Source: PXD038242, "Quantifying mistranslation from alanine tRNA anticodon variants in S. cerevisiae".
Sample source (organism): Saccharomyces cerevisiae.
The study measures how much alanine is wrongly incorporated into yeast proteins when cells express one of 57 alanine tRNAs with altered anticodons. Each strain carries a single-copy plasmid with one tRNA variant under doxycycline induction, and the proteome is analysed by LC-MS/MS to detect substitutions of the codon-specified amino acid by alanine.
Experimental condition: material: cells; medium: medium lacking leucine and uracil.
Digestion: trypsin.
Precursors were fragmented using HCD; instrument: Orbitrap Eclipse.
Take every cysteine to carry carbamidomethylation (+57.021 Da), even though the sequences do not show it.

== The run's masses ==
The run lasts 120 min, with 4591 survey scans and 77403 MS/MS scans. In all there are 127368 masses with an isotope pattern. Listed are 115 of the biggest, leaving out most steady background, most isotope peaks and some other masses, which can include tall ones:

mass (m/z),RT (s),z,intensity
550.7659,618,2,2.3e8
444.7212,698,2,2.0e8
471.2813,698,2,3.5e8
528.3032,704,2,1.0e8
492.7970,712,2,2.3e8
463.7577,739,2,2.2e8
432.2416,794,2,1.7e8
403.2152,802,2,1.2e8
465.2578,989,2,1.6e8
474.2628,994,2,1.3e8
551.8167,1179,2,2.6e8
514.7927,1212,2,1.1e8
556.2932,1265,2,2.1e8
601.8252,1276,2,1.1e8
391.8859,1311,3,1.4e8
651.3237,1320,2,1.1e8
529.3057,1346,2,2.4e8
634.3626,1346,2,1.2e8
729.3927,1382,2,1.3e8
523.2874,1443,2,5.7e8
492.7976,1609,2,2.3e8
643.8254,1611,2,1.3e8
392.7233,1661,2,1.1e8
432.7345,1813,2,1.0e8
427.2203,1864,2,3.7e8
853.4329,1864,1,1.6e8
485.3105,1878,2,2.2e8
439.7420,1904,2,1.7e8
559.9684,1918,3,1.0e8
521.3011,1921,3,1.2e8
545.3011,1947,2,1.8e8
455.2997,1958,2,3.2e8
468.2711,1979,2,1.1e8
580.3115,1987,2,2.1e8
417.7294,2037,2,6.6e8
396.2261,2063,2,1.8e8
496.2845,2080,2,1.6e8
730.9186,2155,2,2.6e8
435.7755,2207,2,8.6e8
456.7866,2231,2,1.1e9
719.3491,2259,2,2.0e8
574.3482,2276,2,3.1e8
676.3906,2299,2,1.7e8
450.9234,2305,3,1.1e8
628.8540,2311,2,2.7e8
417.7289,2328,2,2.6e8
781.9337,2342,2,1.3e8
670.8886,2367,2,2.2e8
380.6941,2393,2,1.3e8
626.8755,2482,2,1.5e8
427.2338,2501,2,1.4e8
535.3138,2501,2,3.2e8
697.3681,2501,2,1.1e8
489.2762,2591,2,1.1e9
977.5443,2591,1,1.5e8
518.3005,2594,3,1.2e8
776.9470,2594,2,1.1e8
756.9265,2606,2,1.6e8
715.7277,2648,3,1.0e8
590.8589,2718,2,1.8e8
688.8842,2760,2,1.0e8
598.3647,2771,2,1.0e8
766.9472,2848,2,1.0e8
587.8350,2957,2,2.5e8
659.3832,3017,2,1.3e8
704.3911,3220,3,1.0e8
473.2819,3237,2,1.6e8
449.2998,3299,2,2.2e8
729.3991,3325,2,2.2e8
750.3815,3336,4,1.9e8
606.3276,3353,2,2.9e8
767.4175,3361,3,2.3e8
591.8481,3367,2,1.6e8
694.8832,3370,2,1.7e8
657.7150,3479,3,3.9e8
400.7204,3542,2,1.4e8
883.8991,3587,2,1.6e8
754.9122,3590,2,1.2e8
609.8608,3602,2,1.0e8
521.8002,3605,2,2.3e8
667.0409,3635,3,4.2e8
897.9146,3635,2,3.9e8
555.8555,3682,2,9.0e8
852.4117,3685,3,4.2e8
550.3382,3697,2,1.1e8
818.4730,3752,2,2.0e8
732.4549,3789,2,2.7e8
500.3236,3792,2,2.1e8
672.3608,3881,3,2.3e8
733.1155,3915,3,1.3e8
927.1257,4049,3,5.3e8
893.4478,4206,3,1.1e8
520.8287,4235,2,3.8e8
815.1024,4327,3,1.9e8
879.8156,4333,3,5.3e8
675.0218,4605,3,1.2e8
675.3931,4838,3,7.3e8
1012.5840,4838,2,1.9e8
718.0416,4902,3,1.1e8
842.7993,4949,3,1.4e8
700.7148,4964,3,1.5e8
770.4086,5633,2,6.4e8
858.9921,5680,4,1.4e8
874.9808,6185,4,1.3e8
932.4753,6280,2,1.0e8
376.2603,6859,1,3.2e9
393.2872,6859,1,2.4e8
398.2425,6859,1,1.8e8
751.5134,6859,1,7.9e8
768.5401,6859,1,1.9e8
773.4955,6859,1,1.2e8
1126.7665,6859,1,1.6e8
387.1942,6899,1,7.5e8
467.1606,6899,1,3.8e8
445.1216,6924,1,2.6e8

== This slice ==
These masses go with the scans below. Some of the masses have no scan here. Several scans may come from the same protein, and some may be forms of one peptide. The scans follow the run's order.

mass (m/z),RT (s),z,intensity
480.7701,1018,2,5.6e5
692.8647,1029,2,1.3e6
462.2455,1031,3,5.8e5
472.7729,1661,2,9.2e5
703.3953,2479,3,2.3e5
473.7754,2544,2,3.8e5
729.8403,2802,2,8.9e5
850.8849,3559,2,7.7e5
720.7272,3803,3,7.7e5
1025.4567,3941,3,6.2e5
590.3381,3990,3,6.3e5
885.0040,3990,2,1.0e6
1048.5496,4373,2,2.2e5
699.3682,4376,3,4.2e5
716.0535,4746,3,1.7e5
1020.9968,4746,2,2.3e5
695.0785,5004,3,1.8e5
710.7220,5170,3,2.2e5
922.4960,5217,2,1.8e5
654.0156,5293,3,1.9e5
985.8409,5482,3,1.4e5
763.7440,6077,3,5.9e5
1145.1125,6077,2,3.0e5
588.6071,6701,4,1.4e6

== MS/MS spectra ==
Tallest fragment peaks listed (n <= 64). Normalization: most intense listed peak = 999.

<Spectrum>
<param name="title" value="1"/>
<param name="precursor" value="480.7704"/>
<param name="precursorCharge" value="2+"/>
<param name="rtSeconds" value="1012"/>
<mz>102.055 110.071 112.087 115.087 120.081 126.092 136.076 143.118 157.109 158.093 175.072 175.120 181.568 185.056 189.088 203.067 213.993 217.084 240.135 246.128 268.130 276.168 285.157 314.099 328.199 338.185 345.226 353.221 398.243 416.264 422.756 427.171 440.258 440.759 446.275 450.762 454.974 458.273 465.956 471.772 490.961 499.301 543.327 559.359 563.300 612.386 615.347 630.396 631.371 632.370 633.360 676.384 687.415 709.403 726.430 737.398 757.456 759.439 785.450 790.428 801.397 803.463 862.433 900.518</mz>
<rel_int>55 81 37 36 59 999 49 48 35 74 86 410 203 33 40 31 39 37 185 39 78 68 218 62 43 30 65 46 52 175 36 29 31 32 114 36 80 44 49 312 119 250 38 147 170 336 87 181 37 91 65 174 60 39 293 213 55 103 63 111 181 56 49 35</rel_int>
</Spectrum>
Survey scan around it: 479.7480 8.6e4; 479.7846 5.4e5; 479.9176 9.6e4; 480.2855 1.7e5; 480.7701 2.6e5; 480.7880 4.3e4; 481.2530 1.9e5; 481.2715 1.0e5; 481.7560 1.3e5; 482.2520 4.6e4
Fragment assignments:
* 175.120 = y1 +R
* 345.226 = y2 +K[Acetyl]
* 416.264 = y3 +A
* 563.300 = y4 +M[Oxidation]
* 676.384 = y5 +I
* 790.428 = y6 +N
* 285.157 = b2 +K[Acetyl]N
* 398.243 = b3 +I
* 157.109 = y1-H2O
* 158.093 = y1-NH3
* 328.199 = y2-NH3
* 499.301 = y4-CH4SO
* 612.386 = y5-CH4SO
* 726.430 = y6-CH4SO
* 268.130 = b2-NH3
* 143.118 = a1
* 112.087 = R-NH3 immonium
* 126.092 = K(ac)-NH3 immonium
Suggested sequence: K[Acetyl]NIM[Oxidation]AK[Acetyl]R (0.90)
From: Elongator complex protein 1 (IKI3, Q06706)

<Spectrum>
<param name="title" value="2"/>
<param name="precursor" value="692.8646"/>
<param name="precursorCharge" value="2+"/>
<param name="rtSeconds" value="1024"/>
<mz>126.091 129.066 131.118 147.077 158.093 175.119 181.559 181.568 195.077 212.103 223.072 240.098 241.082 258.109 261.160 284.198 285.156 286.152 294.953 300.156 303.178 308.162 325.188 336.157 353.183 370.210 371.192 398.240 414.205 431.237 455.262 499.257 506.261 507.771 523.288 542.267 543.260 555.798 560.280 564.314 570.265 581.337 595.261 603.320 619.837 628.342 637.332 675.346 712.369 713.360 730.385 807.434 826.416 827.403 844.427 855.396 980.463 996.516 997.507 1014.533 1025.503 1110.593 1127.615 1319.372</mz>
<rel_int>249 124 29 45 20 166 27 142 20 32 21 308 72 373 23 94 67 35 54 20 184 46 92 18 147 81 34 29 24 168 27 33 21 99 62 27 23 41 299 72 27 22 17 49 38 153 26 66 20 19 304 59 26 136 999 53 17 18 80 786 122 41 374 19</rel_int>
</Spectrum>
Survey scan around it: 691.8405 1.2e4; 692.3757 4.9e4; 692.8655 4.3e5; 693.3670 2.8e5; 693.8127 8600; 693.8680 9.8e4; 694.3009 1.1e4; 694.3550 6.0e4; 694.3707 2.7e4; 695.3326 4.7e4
Fragment assignments:
* 175.119 = y1 +R
* 303.178 = y2 +Q
* 431.237 = y3 +Q
* 560.280 = y4 +E
* 730.385 = y5 +K[Acetyl]
* 844.427 = y6 +N
* 1014.533 = y7 +K[Acetyl]
* 507.771 = y7++
* 1127.615 = y8 +I
* 564.314 = y8++
* 628.342 = y9++ +Q
* 258.109 = b2 +EQ
* 371.192 = b3 +I
* 158.093 = y1-NH3
* 286.152 = y2-NH3
* 542.267 = y4-H2O
* 712.369 = y5-H2O
* 713.360 = y5-NH3
* 826.416 = y6-H2O
* 827.403 = y6-NH3
* 996.516 = y7-H2O
* 997.507 = y7-NH3
* 499.257 = y7-NH3++
* 1110.593 = y8-NH3
* 555.798 = y8-NH3++
* 240.098 = b2-H2O
* 241.082 = b2-NH3
* 353.183 = b3-H2O
* 523.288 = b4-H2O
* 637.332 = b5-H2O
* 807.434 = b6-H2O
* 284.198 = IK[Acetyl] internal
* 285.156 = K[Acetyl]N internal
* 300.156 = K[Acetyl]E internal
* 398.240 = IK[Acetyl]N internal
* 455.262 = K[Acetyl]NK[Acetyl] internal
* 126.091 = K(ac)-NH3 immonium
Suggested sequence: EQIK[Acetyl]NK[Acetyl]EQQR (0.90)
From: Epsin-5 (ENT5, Q03769)

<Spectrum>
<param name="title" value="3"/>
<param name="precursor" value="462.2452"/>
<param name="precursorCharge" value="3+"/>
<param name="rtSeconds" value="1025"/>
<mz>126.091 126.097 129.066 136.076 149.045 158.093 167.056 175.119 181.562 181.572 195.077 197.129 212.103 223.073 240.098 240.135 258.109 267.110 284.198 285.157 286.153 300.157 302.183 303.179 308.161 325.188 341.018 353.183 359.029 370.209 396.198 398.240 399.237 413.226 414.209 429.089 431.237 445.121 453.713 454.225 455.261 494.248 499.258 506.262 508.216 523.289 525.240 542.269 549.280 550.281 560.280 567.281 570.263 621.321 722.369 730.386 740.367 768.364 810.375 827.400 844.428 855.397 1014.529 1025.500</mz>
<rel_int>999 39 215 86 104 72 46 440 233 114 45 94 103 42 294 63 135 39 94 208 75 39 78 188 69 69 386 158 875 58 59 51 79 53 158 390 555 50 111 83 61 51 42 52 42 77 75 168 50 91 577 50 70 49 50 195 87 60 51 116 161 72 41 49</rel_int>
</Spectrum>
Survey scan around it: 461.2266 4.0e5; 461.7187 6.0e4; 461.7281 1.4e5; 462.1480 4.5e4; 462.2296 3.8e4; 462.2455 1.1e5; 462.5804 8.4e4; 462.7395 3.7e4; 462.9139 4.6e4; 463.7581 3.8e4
Same neutral mass as scan 2, in a different charge state and at about the same time. Recurring here: scan 2's b2, y1, y2, y3, y4, y5, y6 and y7.
Fragment assignments:
* 175.119 = y1 +R
* 303.179 = y2 +Q
* 431.237 = y3 +Q
* 560.280 = y4 +E
* 730.386 = y5 +K[Acetyl]
* 844.428 = y6 +N
* 1014.529 = y7 +K[Acetyl]
* 258.109 = b2 +EQ
* 413.226 = b6++
* 158.093 = y1-NH3
* 286.153 = y2-NH3
* 414.209 = y3-NH3
* 542.269 = y4-H2O
* 827.400 = y6-NH3
* 499.258 = y7-NH3++
* 240.098 = b2-H2O
* 353.183 = b3-H2O
* 523.289 = b4-H2O
* 398.240 = IK[Acetyl]N internal
* 455.261 = K[Acetyl]NK[Acetyl] internal
* 126.091 = K(ac)-NH3 immonium
Suggested sequence: EQIK[Acetyl]NK[Acetyl]EQQR (0.90)
From: Epsin-5 (ENT5, Q03769)

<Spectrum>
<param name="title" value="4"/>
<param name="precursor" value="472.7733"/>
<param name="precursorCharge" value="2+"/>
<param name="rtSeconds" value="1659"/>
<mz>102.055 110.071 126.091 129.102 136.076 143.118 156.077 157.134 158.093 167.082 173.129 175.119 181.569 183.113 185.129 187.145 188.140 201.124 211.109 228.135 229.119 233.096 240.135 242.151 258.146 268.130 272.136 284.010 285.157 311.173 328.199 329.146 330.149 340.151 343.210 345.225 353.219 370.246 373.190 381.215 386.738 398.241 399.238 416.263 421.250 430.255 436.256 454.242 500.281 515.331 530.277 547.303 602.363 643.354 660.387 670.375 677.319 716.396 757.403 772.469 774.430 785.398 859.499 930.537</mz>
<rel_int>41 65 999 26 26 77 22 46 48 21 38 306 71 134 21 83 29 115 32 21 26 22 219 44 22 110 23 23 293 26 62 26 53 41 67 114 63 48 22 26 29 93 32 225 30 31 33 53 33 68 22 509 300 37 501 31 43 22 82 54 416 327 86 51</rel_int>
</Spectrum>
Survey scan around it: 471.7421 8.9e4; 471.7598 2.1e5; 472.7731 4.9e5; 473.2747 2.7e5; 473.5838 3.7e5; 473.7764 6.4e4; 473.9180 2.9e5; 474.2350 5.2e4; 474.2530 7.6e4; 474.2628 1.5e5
Relative to scan 1, this peptide measures about 15.99 Da lighter. Recurring here: that scan's b2, b3, y1, y2 and y3. Moved by the same mass: that scan's y4 to 547.303, y5 to 660.387, y6 to 774.430.
Fragment assignments:
* 175.119 = y1 +R
* 345.225 = y2 +K[Acetyl]
* 416.263 = y3 +A
* 547.303 = y4 +M
* 660.387 = y5 +I
* 774.430 = y6 +N
* 285.157 = b2 +K[Acetyl]N
* 398.241 = b3 +I
* 158.093 = y1-NH3
* 328.199 = y2-NH3
* 399.238 = y3-NH3
* 530.277 = y4-NH3
* 757.403 = y6-NH3
* 268.130 = b2-NH3
* 381.215 = b3-NH3
* 143.118 = a1
* 370.246 = a3
* 228.135 = NI internal
* 242.151 = AK[Acetyl] internal
* 373.190 = MAK[Acetyl] internal
* 126.091 = K(ac)-NH3 immonium
Suggested sequence: K[Acetyl]NIMAK[Acetyl]R (0.90)
From: Elongator complex protein 1 (IKI3, Q06706)

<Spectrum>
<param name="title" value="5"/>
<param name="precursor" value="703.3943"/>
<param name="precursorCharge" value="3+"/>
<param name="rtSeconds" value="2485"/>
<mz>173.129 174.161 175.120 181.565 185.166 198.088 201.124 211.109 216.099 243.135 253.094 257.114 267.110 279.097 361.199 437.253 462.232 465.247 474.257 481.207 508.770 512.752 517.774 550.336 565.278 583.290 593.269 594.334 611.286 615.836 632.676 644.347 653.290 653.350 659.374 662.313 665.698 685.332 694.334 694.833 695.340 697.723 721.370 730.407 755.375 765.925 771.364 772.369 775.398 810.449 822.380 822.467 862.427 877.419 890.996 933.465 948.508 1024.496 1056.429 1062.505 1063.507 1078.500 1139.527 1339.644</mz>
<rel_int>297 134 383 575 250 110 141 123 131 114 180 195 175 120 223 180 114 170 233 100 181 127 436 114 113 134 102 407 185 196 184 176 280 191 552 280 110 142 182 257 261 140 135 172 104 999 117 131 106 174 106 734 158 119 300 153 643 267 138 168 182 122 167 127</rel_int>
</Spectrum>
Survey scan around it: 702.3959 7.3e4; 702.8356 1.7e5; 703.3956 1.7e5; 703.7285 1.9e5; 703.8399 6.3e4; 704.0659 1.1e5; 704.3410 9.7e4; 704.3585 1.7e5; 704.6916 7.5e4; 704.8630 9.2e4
Fragment assignments:
* 175.120 = y1 +R
* 730.407 = y11++
* 765.925 = y12++ +A
* 822.467 = y13++ +I
* 890.996 = y14++ +H
* 594.334 = y14+++
* 948.508 = y15++ +D
* 632.676 = y15+++
* 665.698 = y16+++ +V
* 465.247 = b4
* 185.166 = a2
* 437.253 = a4
* 697.723 = prec-NH3+++
Suggested sequence: LVDHIATRPK[Acetyl]NLYEK[Acetyl]AR (0.35)
From: Epsin-5 (ENT5, Q03769), if the peptide is right

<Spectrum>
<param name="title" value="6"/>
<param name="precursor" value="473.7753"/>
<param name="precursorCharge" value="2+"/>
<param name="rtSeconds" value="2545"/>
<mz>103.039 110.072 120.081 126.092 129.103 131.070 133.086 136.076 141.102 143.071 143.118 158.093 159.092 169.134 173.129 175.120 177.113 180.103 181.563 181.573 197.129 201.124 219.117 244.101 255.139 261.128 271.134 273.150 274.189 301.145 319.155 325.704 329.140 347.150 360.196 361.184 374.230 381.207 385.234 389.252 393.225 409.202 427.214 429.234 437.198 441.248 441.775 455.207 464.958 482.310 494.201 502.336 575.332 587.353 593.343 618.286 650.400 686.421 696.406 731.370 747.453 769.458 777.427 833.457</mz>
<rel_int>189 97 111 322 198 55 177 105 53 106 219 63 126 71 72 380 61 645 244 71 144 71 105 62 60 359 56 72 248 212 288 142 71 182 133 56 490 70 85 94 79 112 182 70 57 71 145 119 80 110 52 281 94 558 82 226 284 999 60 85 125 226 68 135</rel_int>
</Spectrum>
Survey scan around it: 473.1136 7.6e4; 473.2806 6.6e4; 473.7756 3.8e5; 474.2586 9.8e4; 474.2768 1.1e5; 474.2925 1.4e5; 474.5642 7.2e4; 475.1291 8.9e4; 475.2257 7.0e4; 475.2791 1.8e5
Fragment assignments:
* 175.120 = y1 +R
* 274.189 = y2 +V
* 587.353 = y5 +LAE
* 686.421 = y6 +V
* 833.457 = y7 +M[Oxidation]
* 261.128 = b2 +IM[Oxidation]
* 360.196 = b3 +V
* 158.093 = y1-NH3
* 769.458 = y7-CH4SO
* 197.129 = b2-CH4SO
* 441.775 = prec-CH4SO++
Suggested sequence: IM[Oxidation]VLAEVR (0.99)
From: Elongator complex protein 1 (IKI3, Q06706)

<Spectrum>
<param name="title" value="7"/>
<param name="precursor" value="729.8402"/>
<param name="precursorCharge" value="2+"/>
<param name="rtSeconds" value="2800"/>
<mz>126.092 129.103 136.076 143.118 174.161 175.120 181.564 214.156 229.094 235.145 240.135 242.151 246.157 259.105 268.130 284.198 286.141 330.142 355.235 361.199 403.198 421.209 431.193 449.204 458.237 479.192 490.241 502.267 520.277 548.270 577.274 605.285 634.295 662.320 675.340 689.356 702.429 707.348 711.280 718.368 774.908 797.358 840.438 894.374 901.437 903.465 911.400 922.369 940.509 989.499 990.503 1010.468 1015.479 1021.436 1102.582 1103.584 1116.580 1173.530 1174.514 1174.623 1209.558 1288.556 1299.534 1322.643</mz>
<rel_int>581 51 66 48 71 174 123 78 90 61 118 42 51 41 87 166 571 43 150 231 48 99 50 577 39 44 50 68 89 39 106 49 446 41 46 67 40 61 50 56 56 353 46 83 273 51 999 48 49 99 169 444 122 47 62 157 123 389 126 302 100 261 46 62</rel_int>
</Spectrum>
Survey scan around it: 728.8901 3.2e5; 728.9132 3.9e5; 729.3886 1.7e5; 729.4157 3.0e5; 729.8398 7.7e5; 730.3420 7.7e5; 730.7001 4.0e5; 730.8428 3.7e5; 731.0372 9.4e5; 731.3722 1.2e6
Fragment assignments:
* 175.120 = y1 +R
* 361.199 = y2 +W
* 490.241 = y3 +E
* 577.274 = y4 +S
* 634.295 = y5 +G
* 797.358 = y6 +Y
* 911.400 = y7 +N
* 1010.468 = y8 +V
* 1173.530 = y9 +Y
* 1288.556 = y10 +D
* 286.141 = b2 +K[Acetyl]D
* 449.204 = b3 +Y
* 548.270 = b4 +V
* 662.320 = b5 +N
* 894.374 = y7-NH3
* 268.130 = b2-H2O
* 431.193 = b3-H2O
* 143.118 = a1
* 421.209 = a3
* 520.277 = a4
* 126.092 = K(ac)-NH3 immonium
* 136.076 = Y immonium
Suggested sequence: K[Acetyl]DYVNYGSEWR (0.98)
From: Epsin-5 (ENT5, Q03769)

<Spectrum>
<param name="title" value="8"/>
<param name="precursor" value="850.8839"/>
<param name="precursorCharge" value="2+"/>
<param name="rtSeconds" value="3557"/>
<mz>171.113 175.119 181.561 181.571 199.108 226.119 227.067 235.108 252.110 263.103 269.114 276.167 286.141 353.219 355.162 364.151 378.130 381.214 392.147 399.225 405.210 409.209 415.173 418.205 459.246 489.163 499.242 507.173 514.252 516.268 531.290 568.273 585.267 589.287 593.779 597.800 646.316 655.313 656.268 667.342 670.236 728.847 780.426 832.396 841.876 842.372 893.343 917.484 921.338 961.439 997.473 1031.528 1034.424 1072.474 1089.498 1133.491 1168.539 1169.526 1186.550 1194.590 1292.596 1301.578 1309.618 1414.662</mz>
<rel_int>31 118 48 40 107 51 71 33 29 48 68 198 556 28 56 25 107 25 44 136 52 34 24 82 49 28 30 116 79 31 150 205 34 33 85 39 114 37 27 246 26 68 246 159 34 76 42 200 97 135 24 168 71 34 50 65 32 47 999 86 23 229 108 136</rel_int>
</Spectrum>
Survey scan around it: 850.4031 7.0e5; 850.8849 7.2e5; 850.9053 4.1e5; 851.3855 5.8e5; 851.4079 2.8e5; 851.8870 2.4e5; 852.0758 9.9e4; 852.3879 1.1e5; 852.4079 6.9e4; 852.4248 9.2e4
Fragment assignments:
* 175.119 = y1 +R
* 276.167 = y2 +T
* 405.210 = y3 +E
* 568.273 = y4 +Y
* 667.342 = y5 +V
* 780.426 = y6 +L
* 917.484 = y7 +H
* 459.246 = y7++
* 1031.528 = y8 +N
* 516.268 = y8++
* 1194.590 = y9 +Y
* 597.800 = y9++
* 1309.618 = y10 +D
* 655.313 = y10++
* 728.847 = y11++ +F
* 392.147 = b3 +[Acetyl]-SDF
* 507.173 = b4 +D
* 670.236 = b5 +Y
* 921.338 = b7 +NH
* 1034.424 = b8 +L
* 1133.491 = b9 +V
* 589.287 = y9-NH3++
* 1292.596 = y10-NH3
* 227.067 = b2-H2O
* 489.163 = b4-H2O
* 364.151 = a3
* 893.343 = a7
* 841.876 = prec-H2O++
* 842.372 = prec-NH3++
* 235.108 = DF-CO internal
* 252.110 = NH internal
* 263.103 = DF internal
* 378.130 = DFD internal
* 415.173 = YNH internal
Suggested sequence: [Acetyl]-SDFDYNHLVYETR (0.90)
From: Elongator complex protein 1 (IKI3, Q06706)

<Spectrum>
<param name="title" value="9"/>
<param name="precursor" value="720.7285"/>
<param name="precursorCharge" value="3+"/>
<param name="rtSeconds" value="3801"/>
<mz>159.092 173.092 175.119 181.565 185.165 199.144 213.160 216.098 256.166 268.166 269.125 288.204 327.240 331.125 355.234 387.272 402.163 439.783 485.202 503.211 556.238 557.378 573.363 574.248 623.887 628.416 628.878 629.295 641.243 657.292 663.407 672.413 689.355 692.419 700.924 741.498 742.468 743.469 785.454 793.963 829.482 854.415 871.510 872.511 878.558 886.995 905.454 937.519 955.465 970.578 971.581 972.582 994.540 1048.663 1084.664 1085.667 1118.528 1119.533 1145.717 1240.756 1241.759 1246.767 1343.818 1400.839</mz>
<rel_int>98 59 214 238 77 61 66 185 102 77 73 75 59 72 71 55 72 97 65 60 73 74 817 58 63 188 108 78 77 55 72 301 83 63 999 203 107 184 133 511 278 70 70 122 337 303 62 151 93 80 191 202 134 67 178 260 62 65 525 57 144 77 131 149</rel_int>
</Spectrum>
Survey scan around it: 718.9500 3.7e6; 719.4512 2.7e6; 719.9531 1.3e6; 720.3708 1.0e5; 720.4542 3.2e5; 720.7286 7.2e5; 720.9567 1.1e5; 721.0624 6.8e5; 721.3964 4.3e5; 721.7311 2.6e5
Fragment assignments:
* 175.119 = y1 +R
* 288.204 = y2 +L
* 387.272 = y3 +V
* 557.378 = y4 +K[Acetyl]
* 628.416 = y5 +A
* 741.498 = y6 +L
* 878.558 = y7 +H
* 439.783 = y7++
* 1048.663 = y8 +K[Acetyl]
* 1145.717 = y9 +P
* 573.363 = y9++
* 1246.767 = y10 +T
* 623.887 = y10++
* 1343.818 = y11 +P
* 672.413 = y11++
* 1400.839 = y12 +G
* 700.924 = y12++
* 793.963 = y13++ +W
* 829.482 = y14++ +A
* 886.995 = y15++ +D
* 937.519 = y16++ +T
* 994.540 = y17++ +N
* 173.092 = b2 +AT
* 503.211 = b5 +NTD
* 574.248 = b6 +A
* 663.407 = y11-H2O++
* 785.454 = y13-NH3++
* 269.125 = b3-H2O
* 485.202 = b5-H2O
* 556.238 = b6-H2O
* 185.165 = VL-CO internal
* 213.160 = VL internal
* 216.098 = TN internal
* 268.166 = PK[Acetyl] internal
* 331.125 = NTD internal
* 355.234 = LAK[Acetyl] internal
* 402.163 = NTDA internal
* 159.092 = W immonium
Suggested sequence: ATNTDAWGPTPK[Acetyl]HLAK[Acetyl]VLR (0.90)
From: Epsin-5 (ENT5, Q03769)

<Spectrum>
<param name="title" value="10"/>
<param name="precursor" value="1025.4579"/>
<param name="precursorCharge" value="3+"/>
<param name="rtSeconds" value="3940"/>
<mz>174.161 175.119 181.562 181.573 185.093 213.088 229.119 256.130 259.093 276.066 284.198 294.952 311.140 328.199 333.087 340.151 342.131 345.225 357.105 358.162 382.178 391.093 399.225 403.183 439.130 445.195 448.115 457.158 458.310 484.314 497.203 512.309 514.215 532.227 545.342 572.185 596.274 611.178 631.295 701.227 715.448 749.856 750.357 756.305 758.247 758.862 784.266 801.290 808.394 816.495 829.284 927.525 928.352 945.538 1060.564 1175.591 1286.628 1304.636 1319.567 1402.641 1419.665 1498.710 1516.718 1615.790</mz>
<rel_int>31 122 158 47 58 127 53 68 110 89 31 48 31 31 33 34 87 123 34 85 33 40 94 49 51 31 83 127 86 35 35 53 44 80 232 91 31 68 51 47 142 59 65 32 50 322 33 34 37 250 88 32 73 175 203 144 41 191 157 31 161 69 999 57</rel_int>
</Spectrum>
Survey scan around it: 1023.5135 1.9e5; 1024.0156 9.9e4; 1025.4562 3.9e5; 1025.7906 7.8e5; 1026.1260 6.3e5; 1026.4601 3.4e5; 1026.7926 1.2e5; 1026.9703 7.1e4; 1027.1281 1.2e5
Fragment assignments:
* 175.119 = y1 +R
* 345.225 = y2 +K[Acetyl]
* 458.310 = y3 +I
* 545.342 = y4 +S
* 715.448 = y5 +K[Acetyl]
* 816.495 = y6 +T
* 945.538 = y7 +E
* 1060.564 = y8 +D
* 1175.591 = y9 +D
* 1304.636 = y10 +E
* 1419.665 = y11 +D
* 1516.718 = y12 +P
* 758.862 = y12++
* 1615.790 = y13 +V
* 808.394 = y13++
* 333.087 = b3 +GDC
* 448.115 = b4 +D
* 611.178 = b5 +Y
* 758.247 = b6 +F
* 829.284 = b7 +A
* 928.352 = b8 +V
* 328.199 = y2-NH3
* 927.525 = y7-H2O
* 1286.628 = y10-H2O
* 1402.641 = y11-NH3
* 1498.710 = y12-H2O
* 749.856 = y12-H2O++
* 801.290 = a7
* 185.093 = PD-CO internal
* 213.088 = PD internal
* 229.119 = VE internal
* 259.093 = EE internal
* 276.066 = DC internal
* 284.198 = IK[Acetyl] internal
* 311.140 = YF internal
* 340.151 = VEE-H2O internal
* 342.131 = PDE internal
* 358.162 = VEE internal
* 382.178 = YFA internal
* 391.093 = DCD internal
* 403.183 = SSVE internal
* 439.130 = CDY internal
* 445.195 = SVEE internal
* 457.158 = PDED internal
* 497.203 = DYFA internal
* 572.185 = PDEDD internal
* 701.227 = PDEDDE internal
* 750.357 = y12-H2O++ isotope
Suggested sequence: GDCDYFAVSSVEEVPDEDDETK[Acetyl]SIK[Acetyl]R (0.90)
From: Elongator complex protein 1 (IKI3, Q06706)

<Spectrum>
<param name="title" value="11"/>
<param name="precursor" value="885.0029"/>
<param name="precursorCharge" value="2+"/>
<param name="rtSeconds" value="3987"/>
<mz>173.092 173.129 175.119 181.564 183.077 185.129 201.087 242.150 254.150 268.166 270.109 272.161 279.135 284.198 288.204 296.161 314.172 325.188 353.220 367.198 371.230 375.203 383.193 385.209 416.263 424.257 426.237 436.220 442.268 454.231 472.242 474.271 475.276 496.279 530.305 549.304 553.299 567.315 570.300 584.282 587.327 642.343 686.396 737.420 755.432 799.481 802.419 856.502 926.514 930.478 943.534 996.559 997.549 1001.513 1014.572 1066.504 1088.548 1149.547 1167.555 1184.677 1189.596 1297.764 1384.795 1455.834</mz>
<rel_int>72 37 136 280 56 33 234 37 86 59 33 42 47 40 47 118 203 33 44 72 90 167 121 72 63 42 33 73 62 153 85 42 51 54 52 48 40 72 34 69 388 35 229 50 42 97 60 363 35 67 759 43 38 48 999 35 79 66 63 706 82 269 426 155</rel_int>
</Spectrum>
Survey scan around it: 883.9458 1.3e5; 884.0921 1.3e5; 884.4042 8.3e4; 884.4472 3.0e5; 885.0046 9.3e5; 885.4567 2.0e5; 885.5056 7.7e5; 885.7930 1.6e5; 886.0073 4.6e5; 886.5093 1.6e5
Fragment assignments:
* 175.119 = y1 +R
* 288.204 = y2 +L
* 416.263 = y3 +Q
* 530.305 = y4 +N
* 587.327 = y5 +G
* 686.396 = y6 +V
* 799.481 = y7 +L
* 856.502 = y8 +G
* 943.534 = y9 +S
* 1014.572 = y10 +A
* 1184.677 = y11 +K[Acetyl]
* 1297.764 = y12 +L
* 1384.795 = y13 +S
* 1455.834 = y14 +A
* 201.087 = b2 +EA
* 314.172 = b3 +L
* 385.209 = b4 +A
* 472.242 = b5 +S
* 755.432 = b7 +LK[Acetyl]
* 570.300 = y5-NH3
* 926.514 = y9-NH3
* 996.559 = y10-H2O
* 997.549 = y10-NH3
* 183.077 = b2-H2O
* 296.161 = b3-H2O
* 367.198 = b4-H2O
* 454.231 = b5-H2O
* 567.315 = b6-H2O
* 737.420 = b7-H2O
* 173.092 = a2
* 185.129 = AL internal
* 242.150 = K[Acetyl]A internal
* 254.150 = LAS-H2O internal
* 272.161 = LAS internal
* 284.198 = LK[Acetyl] internal
* 353.220 = SLK[Acetyl]-H2O internal
* 371.230 = SLK[Acetyl] internal
* 442.268 = ASLK[Acetyl] internal
Suggested sequence: EALASLK[Acetyl]ASGLVGNQLR (0.99)
From: Elongator complex protein 1 (IKI3, Q06706)

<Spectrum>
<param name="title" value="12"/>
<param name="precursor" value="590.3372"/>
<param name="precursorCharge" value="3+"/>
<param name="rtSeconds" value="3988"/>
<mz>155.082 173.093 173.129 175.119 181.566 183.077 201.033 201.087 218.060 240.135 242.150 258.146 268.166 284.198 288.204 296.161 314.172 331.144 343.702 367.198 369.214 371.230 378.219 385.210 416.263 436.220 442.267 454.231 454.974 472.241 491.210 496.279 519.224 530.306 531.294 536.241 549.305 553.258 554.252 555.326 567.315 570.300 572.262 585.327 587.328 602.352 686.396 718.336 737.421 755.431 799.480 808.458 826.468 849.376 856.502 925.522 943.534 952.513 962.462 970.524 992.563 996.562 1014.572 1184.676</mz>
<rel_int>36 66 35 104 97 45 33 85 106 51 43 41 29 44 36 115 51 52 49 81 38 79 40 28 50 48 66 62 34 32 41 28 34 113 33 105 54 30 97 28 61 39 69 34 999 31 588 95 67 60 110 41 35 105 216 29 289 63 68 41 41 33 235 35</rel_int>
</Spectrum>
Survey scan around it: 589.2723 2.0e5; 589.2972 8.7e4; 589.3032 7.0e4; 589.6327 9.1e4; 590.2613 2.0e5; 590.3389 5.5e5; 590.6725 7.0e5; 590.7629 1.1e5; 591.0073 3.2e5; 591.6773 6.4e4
Same neutral mass as scan 11, in a different charge state and at about the same time. Recurring here: scan 11's y4, y5, y6, y7, y8, y9, y10 and y11.
Fragment assignments:
* 175.119 = y1 +R
* 288.204 = y2 +L
* 416.263 = y3 +Q
* 530.306 = y4 +N
* 587.328 = y5 +G
* 686.396 = y6 +V
* 343.702 = y6++
* 799.480 = y7 +L
* 856.502 = y8 +G
* 943.534 = y9 +S
* 1014.572 = y10 +A
* 1184.676 = y11 +K[Acetyl]
* 201.087 = b2 +EA
* 314.172 = b3 +L
* 385.210 = b4 +A
* 472.241 = b5 +S
* 585.327 = b6 +L
* 755.431 = b7 +K[Acetyl]
* 378.219 = b7++
* 826.468 = b8 +A
* 970.524 = b10 +SG
* 570.300 = y5-NH3
* 925.522 = y9-H2O
* 996.562 = y10-H2O
* 183.077 = b2-H2O
* 296.161 = b3-H2O
* 367.198 = b4-H2O
* 454.231 = b5-H2O
* 567.315 = b6-H2O
* 737.421 = b7-H2O
* 369.214 = b7-H2O++
* 808.458 = b8-H2O
* 952.513 = b10-H2O
* 173.093 = a2
* 240.135 = SGL-H2O internal
* 242.150 = K[Acetyl]A internal
* 258.146 = SGL internal
* 284.198 = LK[Acetyl] internal
* 371.230 = SLK[Acetyl] internal
* 442.267 = ASLK[Acetyl] internal
Suggested sequence: EALASLK[Acetyl]ASGLVGNQLR (0.99)
From: Elongator complex protein 1 (IKI3, Q06706)

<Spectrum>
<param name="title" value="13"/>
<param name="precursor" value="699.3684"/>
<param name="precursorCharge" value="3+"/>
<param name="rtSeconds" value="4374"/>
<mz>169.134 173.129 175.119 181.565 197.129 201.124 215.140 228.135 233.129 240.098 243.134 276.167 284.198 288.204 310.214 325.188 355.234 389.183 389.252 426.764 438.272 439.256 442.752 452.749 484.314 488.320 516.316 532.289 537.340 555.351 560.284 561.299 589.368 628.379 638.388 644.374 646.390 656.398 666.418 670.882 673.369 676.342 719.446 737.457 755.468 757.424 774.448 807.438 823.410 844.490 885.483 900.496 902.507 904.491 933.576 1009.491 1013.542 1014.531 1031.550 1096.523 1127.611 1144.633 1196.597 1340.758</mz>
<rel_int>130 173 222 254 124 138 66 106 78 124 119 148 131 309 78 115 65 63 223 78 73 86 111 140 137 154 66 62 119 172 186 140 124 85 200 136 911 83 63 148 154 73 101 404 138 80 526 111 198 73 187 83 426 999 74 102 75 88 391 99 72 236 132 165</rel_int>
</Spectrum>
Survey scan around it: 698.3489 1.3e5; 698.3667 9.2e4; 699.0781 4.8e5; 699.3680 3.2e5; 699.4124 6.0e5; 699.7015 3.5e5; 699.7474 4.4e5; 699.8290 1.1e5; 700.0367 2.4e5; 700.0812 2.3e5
Fragment assignments:
* 175.119 = y1 +R
* 288.204 = y2 +I
* 516.316 = y4 +ID
* 644.374 = y5 +Q
* 807.438 = y6 +Y
* 904.491 = y7 +P
* 452.749 = y7++
* 1196.597 = y9 +YE
* 560.284 = b5
* 673.369 = b6 +I
* 900.496 = b8 +VQ
* 532.289 = a5
* 389.183 = PYQ internal
Suggested sequence: FAQNVIVQYEPYQIDIR (0.99)
From: Epsin-5 (ENT5, Q03769)
Likely interfering peptide: STNSWFDVTWR, charge 2, m/z 699.83; its peaks: y5 676.342, y6 823.410, y7 1009.491, y8 1096.523

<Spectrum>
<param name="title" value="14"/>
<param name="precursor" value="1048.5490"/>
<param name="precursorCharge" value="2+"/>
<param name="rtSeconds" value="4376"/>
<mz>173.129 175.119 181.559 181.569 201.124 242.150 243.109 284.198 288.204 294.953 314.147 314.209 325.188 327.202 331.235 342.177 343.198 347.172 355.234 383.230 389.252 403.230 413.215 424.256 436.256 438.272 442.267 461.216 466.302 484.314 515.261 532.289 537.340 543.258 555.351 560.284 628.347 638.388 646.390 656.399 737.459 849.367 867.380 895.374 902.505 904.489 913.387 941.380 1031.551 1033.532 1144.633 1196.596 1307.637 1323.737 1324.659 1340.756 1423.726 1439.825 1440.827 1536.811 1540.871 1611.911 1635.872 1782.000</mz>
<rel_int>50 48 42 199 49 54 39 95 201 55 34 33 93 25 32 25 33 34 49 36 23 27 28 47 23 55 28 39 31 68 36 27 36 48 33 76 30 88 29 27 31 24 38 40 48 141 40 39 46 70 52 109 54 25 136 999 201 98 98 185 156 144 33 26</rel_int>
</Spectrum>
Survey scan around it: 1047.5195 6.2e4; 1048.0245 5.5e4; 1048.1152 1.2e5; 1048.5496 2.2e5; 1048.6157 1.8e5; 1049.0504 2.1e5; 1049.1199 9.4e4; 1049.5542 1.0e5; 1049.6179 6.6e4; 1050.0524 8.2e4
The same neutral mass as scan 13, at another charge and at about the same time. Shared peaks include that scan's b5, y1, y2, y7 and y9.
Fragment assignments:
* 175.119 = y1 +R
* 288.204 = y2 +I
* 403.230 = y3 +D
* 904.489 = y7
* 1033.532 = y8 +E
* 1196.596 = y9 +Y
* 1324.659 = y10 +Q
* 1423.726 = y11 +V
* 1536.811 = y12 +I
* 1635.872 = y13 +V
* 347.172 = b3 +FAQ
* 461.216 = b4 +N
* 560.284 = b5 +V
* 1307.637 = y10-NH3
* 543.258 = b5-NH3
* 532.289 = a5
* 314.147 = AQN internal
* 327.202 = NVI internal
* 342.177 = QNV internal
* 413.215 = AQNV internal
Suggested sequence: FAQNVIVQYEPYQIDIR (0.99)
From: Epsin-5 (ENT5, Q03769)

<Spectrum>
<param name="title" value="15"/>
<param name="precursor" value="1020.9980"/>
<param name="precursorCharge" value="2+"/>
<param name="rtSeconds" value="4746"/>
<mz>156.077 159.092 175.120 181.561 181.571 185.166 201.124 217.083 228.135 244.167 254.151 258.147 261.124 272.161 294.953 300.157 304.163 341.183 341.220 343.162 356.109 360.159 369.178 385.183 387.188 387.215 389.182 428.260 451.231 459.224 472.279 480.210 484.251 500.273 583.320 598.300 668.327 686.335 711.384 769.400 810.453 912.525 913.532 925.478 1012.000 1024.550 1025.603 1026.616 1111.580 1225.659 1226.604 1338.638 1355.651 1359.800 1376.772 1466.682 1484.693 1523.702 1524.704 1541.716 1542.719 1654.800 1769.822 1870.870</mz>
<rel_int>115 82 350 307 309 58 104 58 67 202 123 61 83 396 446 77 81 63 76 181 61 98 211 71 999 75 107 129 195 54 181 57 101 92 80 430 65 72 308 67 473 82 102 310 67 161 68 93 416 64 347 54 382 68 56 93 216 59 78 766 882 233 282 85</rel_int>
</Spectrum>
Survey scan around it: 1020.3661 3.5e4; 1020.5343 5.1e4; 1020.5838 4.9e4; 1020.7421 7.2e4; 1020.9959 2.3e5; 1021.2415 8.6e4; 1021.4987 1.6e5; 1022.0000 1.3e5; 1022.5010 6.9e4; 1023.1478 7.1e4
Fragment assignments:
* 175.120 = y1 +R
* 304.163 = y2 +E
* 451.231 = y3 +F
* 598.300 = y4 +F
* 711.384 = y5 +I
* 810.453 = y6 +V
* 925.478 = y7 +D
* 1024.550 = y8 +V
* 1111.580 = y9 +S
* 1226.604 = y10 +D
* 1355.651 = y11 +E
* 1484.693 = y12 +E
* 1541.716 = y13 +G
* 1654.800 = y14 +L
* 1769.822 = y15 +D
* 1870.870 = y16 +T
* 272.161 = b2 +K[Acetyl]T
* 387.188 = b3 +D
* 500.273 = b4 +L
* 686.335 = b6 +GE
* 1466.682 = y12-H2O
* 1523.702 = y13-H2O
* 254.151 = b2-H2O
* 369.178 = b3-H2O
* 668.327 = b6-H2O
* 244.167 = a2
* 472.279 = a4
* 217.083 = TD internal
* 300.157 = LGE internal
* 1524.704 = y13-H2O isotope
* 1542.719 = y13 isotope
Suggested sequence: K[Acetyl]TDLGEEDSVDVIFFER (0.98)
From: Elongator complex protein 1 (IKI3, Q06706)

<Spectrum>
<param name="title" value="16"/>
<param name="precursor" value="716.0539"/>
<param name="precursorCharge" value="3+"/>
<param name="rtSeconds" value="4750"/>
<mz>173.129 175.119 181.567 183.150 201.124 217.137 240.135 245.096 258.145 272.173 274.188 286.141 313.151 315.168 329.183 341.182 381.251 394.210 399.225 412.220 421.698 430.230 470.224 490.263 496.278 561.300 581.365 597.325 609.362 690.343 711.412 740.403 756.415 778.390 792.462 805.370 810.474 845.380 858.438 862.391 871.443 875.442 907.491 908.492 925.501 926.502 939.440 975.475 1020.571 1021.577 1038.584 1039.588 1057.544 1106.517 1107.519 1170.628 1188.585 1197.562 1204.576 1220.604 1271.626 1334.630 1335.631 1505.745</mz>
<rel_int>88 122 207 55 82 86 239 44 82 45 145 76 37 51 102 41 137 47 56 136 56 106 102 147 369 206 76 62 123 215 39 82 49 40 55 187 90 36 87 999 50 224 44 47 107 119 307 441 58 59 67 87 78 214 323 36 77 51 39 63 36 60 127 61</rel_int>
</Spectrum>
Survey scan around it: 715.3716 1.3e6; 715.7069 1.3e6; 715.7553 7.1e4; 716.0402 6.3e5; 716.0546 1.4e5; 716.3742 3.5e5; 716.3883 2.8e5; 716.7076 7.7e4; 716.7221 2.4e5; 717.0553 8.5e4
Fragment assignments:
* 175.119 = y1 +R
* 421.698 = y6++
* 939.440 = y7 +P
* 470.224 = y7++
* 201.124 = b2 +TV
* 315.168 = b3 +N
* 810.474 = b8
* 778.390 = y6-CH4SO
* 875.442 = y7-CH4SO
* 907.491 = y16-H2O++
* 792.462 = b8-H2O
* 173.129 = a2
Suggested sequence: TVNITPLALANVPPPM[Oxidation]YYR (0.90)
From: Elongator complex protein 1 (IKI3, Q06706)

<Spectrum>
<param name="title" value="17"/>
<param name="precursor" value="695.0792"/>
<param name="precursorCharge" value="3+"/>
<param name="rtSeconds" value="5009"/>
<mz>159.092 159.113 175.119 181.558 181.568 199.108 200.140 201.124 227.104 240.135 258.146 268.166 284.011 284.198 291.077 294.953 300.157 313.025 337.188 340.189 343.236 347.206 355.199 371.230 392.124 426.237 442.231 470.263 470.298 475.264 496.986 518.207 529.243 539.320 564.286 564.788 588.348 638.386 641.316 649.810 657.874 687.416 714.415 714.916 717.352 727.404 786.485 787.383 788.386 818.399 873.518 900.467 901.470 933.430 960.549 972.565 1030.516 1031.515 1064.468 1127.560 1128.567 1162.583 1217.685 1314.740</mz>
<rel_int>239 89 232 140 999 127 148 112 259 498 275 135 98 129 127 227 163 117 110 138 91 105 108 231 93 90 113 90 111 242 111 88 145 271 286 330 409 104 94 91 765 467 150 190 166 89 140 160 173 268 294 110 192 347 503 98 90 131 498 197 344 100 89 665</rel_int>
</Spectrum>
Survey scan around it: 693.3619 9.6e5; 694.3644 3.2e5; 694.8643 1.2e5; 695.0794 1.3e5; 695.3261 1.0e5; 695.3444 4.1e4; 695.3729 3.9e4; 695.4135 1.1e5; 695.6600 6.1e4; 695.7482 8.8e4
Fragment assignments:
* 175.119 = y1 +R
* 347.206 = y3 +AT
* 475.264 = y4 +Q
* 588.348 = y5 +L
* 687.416 = y6 +V
* 786.485 = y7 +V
* 873.518 = y8 +S
* 960.549 = y9 +S
* 1217.685 = y11 +SK[Acetyl]
* 1314.740 = y12 +P
* 657.874 = y12++
* 714.415 = y13++ +I
* 258.146 = b3 +GSI
* 371.230 = b4 +L
* 470.298 = b5 +V
* 240.135 = b3-H2O
* 539.320 = b6-H2O
* 638.386 = b7-H2O
* 343.236 = a4
* 201.124 = SI internal
* 337.188 = PSK[Acetyl]-H2O internal
* 355.199 = PSK[Acetyl] internal
* 442.231 = PSK[Acetyl]S internal
* 714.916 = y13++ isotope
Suggested sequence: GSILVSVIPSK[Acetyl]SSVVLQATR (0.99)
From: Elongator complex protein 1 (IKI3, Q06706)

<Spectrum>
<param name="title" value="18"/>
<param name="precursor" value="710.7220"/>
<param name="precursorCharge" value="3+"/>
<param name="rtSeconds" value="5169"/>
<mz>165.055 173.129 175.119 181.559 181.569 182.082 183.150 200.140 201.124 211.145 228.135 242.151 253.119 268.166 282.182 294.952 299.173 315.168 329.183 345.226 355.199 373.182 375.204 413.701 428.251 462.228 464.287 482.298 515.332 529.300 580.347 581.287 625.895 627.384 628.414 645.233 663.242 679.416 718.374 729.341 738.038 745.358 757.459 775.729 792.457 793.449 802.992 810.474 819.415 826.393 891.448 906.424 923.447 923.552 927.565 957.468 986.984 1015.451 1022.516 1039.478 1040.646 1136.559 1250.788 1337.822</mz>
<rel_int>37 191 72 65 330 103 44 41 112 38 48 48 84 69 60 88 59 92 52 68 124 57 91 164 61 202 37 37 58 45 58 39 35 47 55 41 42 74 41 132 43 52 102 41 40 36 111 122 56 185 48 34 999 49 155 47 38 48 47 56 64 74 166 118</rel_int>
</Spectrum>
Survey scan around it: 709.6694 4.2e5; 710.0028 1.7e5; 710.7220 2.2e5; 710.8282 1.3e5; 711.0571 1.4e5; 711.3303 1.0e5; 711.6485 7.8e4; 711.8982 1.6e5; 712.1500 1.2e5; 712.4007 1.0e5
Compared with scan 16, the neutral mass is about 16.00 Da lighter. Recurring here: scan 16's b2, b3, b8 and y1. Moved by the same mass, divided by the ion's charge: that scan's y6++ to 413.701, y7 to 923.447, y7++ to 462.228.
Fragment assignments:
* 175.119 = y1 +R
* 729.341 = y5
* 826.393 = y6 +P
* 413.701 = y6++
* 923.447 = y7 +P
* 462.228 = y7++
* 1022.516 = y8 +V
* 1136.559 = y9 +N
* 201.124 = b2 +TV
* 315.168 = b3 +N
* 428.251 = b4 +I
* 529.300 = b5 +T
* 810.474 = b8 +PLA
* 923.552 = b9 +L
* 906.424 = y7-NH3
* 792.457 = b8-H2O
* 793.449 = b8-NH3
* 173.129 = a2
* 183.150 = PL-CO internal
* 200.140 = NI-CO internal
* 211.145 = PL internal
* 228.135 = NI internal
* 282.182 = PLA internal
* 299.173 = LAN internal
* 329.183 = NIT internal
* 580.347 = PLALAN internal
Suggested sequence: TVNITPLALANVPPPMYYR (0.99)
From: Elongator complex protein 1 (IKI3, Q06706)

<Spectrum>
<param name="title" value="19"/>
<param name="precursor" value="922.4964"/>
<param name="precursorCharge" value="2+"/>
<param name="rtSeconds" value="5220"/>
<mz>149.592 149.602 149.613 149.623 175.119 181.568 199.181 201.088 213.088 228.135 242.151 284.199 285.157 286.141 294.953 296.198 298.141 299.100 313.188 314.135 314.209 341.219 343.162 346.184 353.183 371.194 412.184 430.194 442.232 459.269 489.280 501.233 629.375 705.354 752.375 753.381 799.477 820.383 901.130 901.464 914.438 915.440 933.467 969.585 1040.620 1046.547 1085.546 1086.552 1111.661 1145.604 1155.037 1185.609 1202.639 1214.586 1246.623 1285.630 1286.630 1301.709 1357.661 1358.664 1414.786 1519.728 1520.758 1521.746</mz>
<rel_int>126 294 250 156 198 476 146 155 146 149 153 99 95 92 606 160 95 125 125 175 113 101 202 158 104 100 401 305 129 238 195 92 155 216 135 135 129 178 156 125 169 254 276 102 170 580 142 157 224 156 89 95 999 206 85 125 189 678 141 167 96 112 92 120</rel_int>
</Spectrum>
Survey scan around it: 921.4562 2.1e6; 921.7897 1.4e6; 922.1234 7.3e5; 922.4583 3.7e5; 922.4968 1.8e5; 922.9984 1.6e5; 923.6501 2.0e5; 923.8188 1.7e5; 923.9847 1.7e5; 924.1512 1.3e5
Fragment assignments:
* 175.119 = y1 +R
* 489.280 = y4 +NLS
* 705.354 = y6 +TD
* 820.383 = y7 +D
* 933.467 = y8 +L
* 1046.547 = y9 +L
* 1202.639 = y11 +GV
* 1301.709 = y12 +V
* 1414.786 = y13 +I
* 228.135 = b2 +IN
* 343.162 = b3 +D
* 430.194 = b4 +S
* 1185.609 = y11-NH3
* 412.184 = b4-H2O
Suggested sequence: INDSIVGVLLDTDNLSR (0.99)
From: Elongator complex protein 1 (IKI3, Q06706)

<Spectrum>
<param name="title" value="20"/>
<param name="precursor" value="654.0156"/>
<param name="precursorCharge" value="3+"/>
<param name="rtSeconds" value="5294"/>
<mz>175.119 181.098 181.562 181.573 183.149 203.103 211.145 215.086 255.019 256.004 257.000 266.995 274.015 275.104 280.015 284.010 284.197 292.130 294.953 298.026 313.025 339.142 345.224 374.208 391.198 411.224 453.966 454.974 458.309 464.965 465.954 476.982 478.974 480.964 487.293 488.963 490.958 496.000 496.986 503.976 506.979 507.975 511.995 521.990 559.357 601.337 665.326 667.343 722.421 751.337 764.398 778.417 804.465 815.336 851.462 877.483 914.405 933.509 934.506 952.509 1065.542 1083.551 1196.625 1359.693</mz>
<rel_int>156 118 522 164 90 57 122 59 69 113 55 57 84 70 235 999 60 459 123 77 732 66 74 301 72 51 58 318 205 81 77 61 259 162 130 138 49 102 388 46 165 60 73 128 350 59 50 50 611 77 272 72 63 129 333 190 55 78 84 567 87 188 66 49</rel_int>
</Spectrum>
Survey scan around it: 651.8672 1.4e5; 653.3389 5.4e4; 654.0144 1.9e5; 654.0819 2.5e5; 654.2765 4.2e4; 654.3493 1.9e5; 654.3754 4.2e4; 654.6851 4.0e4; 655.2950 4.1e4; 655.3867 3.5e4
Fragment assignments:
* 175.119 = y1 +R
* 345.224 = y2 +K[Acetyl]
* 458.309 = y3 +L
* 559.357 = y4 +T
* 722.421 = y5 +Y
* 851.462 = y6 +E
* 952.509 = y7 +T
* 1083.551 = y8 +M
* 1196.625 = y9 +L
* 1359.693 = y10 +Y
* 292.130 = b2 +YQ
* 391.198 = b3 +V
* 601.337 = b5 +PL
* 764.398 = b6 +Y
* 877.483 = b7 +L
* 934.506 = y7-H2O
* 1065.542 = y8-H2O
* 275.104 = b2-NH3
* 374.208 = PLY internal
* 487.293 = PLYL internal
Suggested sequence: YQVPLYLMTEYTLK[Acetyl]R (0.99)
From: Epsin-5 (ENT5, Q03769)

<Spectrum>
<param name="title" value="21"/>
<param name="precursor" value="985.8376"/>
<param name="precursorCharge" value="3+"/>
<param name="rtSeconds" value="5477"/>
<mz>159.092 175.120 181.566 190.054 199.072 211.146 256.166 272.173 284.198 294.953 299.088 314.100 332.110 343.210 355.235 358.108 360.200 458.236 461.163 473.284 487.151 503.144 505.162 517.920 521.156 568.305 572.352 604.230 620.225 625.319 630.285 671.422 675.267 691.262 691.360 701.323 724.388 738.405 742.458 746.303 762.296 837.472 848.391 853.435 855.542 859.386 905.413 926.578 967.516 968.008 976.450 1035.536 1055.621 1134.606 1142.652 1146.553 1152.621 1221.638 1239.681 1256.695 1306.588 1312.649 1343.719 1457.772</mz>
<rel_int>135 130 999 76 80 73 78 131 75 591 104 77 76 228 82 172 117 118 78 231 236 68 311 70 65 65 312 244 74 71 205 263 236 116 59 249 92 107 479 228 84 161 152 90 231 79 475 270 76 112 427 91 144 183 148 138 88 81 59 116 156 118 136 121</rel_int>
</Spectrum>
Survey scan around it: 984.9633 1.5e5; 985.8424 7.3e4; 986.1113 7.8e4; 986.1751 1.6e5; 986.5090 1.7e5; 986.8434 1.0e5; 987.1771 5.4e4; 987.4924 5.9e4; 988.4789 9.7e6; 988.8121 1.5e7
Fragment assignments:
* 175.120 = y1 +R
* 360.200 = y3 +AN
* 473.284 = y4 +L
* 572.352 = y5 +V
* 671.422 = y6 +V
* 742.458 = y7 +A
* 855.542 = y8 +L
* 926.578 = y9 +A
* 1055.621 = y10 +E
* 1142.652 = y11 +S
* 1256.695 = y12 +N
* 1343.719 = y13 +S
* 1457.772 = y14 +N
* 211.146 = b2 +LP
* 568.305 = b5 +LDE
* 738.405 = b6 +K[Acetyl]
* 837.472 = b7 +V
* 1152.621 = b10 +ESV
* 1312.649 = b11 +C
* 1239.681 = y12-NH3
* 1035.536 = b9-H2O
* 1134.606 = b10-H2O
* 256.166 = ALA internal
* 284.198 = LAV internal
* 355.235 = ALAV internal
* 461.163 = CWN internal
* 625.319 = PLDEK[Acetyl] internal
* 724.388 = PLDEK[Acetyl]V internal
* 159.092 = W immonium
Suggested sequence: LPLDEK[Acetyl]VESVCWNSNSEALAVVLANR (0.99)
From: Elongator complex protein 1 (IKI3, Q06706)

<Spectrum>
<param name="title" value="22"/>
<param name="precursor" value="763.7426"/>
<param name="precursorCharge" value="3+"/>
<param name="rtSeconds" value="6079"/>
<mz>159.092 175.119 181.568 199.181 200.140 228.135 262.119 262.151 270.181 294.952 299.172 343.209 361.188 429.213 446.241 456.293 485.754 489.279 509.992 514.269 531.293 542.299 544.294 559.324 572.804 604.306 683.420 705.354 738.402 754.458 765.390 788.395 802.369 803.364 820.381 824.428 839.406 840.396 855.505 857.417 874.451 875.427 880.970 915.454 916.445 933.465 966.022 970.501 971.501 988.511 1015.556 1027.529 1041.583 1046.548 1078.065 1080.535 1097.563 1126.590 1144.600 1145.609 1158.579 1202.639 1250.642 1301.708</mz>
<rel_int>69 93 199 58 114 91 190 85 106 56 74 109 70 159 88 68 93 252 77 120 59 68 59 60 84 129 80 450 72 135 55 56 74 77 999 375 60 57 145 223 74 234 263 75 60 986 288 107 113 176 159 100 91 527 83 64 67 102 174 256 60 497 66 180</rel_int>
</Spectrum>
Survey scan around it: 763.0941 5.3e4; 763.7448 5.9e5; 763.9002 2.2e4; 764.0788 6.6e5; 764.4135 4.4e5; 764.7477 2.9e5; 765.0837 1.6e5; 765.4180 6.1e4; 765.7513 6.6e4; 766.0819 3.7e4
Compared with scan 19, this peptide measures about 445.23 Da heavier. Recurring here: that scan's y1, y4, y6, y7, y8, y9, y11 and y12. Shifted by that mass: that scan's b3 to 788.395 (b7 here), b4 to 875.427 (b8 here).
Fragment assignments:
* 175.119 = y1 +R
* 262.151 = y2 +S
* 489.279 = y4 +NL
* 604.306 = y5 +D
* 705.354 = y6 +T
* 820.381 = y7 +D
* 933.465 = y8 +L
* 1046.548 = y9 +L
* 1145.609 = y10 +V
* 1202.639 = y11 +G
* 1301.708 = y12 +V
* 228.135 = b2 +QV
* 299.172 = b3 +A
* 446.241 = b4 +F
* 559.324 = b5 +I
* 788.395 = b7 +ND
* 875.427 = b8 +S
* 988.511 = b9 +I
* 1144.600 = b11 +VG
* 802.369 = y7-H2O
* 915.454 = y8-H2O
* 916.445 = y8-NH3
* 429.213 = b4-NH3
* 542.299 = b5-NH3
* 857.417 = b8-H2O
* 970.501 = b9-H2O
* 1126.590 = b11-H2O
* 200.140 = a2
* 270.181 = IVG internal
* 971.501 = b9-H2O isotope
Suggested sequence: QVAFINDSIVGVLLDTDNLSR (0.99)
From: Elongator complex protein 1 (IKI3, Q06706)

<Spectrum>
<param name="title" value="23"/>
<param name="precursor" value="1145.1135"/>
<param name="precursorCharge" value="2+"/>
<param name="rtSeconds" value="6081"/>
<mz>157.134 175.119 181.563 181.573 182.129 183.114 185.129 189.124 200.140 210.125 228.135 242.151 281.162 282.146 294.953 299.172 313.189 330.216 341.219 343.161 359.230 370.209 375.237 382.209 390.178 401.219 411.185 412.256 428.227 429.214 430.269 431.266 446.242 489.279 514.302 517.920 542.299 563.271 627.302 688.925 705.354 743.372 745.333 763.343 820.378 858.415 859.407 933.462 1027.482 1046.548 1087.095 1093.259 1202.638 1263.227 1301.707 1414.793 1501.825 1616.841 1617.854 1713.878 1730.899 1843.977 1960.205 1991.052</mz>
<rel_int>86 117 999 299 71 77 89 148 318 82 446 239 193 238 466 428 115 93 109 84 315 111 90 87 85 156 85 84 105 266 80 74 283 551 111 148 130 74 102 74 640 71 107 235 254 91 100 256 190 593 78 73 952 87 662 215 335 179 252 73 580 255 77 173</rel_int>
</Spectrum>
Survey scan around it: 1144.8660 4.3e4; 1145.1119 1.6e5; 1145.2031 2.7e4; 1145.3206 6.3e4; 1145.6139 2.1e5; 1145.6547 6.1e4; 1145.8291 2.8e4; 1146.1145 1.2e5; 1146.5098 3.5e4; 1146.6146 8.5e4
Same neutral mass as scan 22, at another charge and at about the same time. Shared peaks include scan 22's y1, y4, y6, y7, y8, y9, y11 and y12.
Fragment assignments:
* 175.119 = y1 +R
* 375.237 = y3 +LS
* 489.279 = y4 +N
* 705.354 = y6 +TD
* 820.378 = y7 +D
* 933.462 = y8 +L
* 1046.548 = y9 +L
* 1202.638 = y11 +GV
* 1301.707 = y12 +V
* 1414.793 = y13 +I
* 1501.825 = y14 +S
* 1616.841 = y15 +D
* 1730.899 = y16 +N
* 1843.977 = y17 +I
* 1991.052 = y18 +F
* 228.135 = b2 +QV
* 299.172 = b3 +A
* 446.242 = b4 +F
* 1713.878 = y16-NH3
* 210.125 = b2-H2O
* 281.162 = b3-H2O
* 282.146 = b3-NH3
* 428.227 = b4-H2O
* 429.214 = b4-NH3
* 542.299 = b5-NH3
* 200.140 = a2
* 343.161 = IND internal
* 431.266 = VAFI internal
* 1617.854 = y15 isotope
Suggested sequence: QVAFINDSIVGVLLDTDNLSR (0.99)
From: Elongator complex protein 1 (IKI3, Q06706)

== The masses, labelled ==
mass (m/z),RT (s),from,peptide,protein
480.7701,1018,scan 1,K[Acetyl]NIM[Oxidation]AK[Acetyl]R,IKI3
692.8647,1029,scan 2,EQIK[Acetyl]NK[Acetyl]EQQR,ENT5
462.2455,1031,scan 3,EQIK[Acetyl]NK[Acetyl]EQQR,ENT5
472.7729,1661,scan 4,K[Acetyl]NIMAK[Acetyl]R,IKI3
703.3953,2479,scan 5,LVDHIATRPK[Acetyl]NLYEK[Acetyl]AR (only a guess),"ENT5, if the peptide is right"
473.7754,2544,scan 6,IM[Oxidation]VLAEVR,IKI3
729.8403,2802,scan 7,K[Acetyl]DYVNYGSEWR,ENT5
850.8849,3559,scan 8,[Acetyl]-SDFDYNHLVYETR,IKI3
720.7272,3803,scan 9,ATNTDAWGPTPK[Acetyl]HLAK[Acetyl]VLR,ENT5
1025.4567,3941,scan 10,GDCDYFAVSSVEEVPDEDDETK[Acetyl]SIK[Acetyl]R,IKI3
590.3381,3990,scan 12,EALASLK[Acetyl]ASGLVGNQLR,IKI3
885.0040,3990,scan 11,EALASLK[Acetyl]ASGLVGNQLR,IKI3
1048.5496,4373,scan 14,FAQNVIVQYEPYQIDIR,ENT5
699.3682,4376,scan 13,FAQNVIVQYEPYQIDIR,ENT5
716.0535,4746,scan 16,TVNITPLALANVPPPM[Oxidation]YYR,IKI3
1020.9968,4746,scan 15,K[Acetyl]TDLGEEDSVDVIFFER,IKI3
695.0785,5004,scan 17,GSILVSVIPSK[Acetyl]SSVVLQATR,IKI3
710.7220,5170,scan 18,TVNITPLALANVPPPMYYR,IKI3
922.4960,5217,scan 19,INDSIVGVLLDTDNLSR,IKI3
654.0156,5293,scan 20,YQVPLYLMTEYTLK[Acetyl]R,ENT5
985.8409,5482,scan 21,LPLDEK[Acetyl]VESVCWNSNSEALAVVLANR,IKI3
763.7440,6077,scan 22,QVAFINDSIVGVLLDTDNLSR,IKI3
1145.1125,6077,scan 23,QVAFINDSIVGVLLDTDNLSR,IKI3
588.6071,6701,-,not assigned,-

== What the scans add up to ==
- Scans 1, 4, 6, 8, 10, 11, 12, 15, 16, 17, 18, 19, 21, 22 and 23: 11 peptides of Elongator complex protein 1 (IKI3, Q06706). These scans cover residues 214-230, 257-282, 323-339, 351-376, 449-467, 532-552, 581-593, 714-733 and 743-757 of its 1349 residues.
- Scans 2, 3, 7, 9, 13, 14 and 20: 5 peptides of Epsin-5 (ENT5, Q03769). These scans cover residues 22-38, 40-58, 61-75, 93-103 and 272-281 of its 411 residues. Scan 5 may belong here too.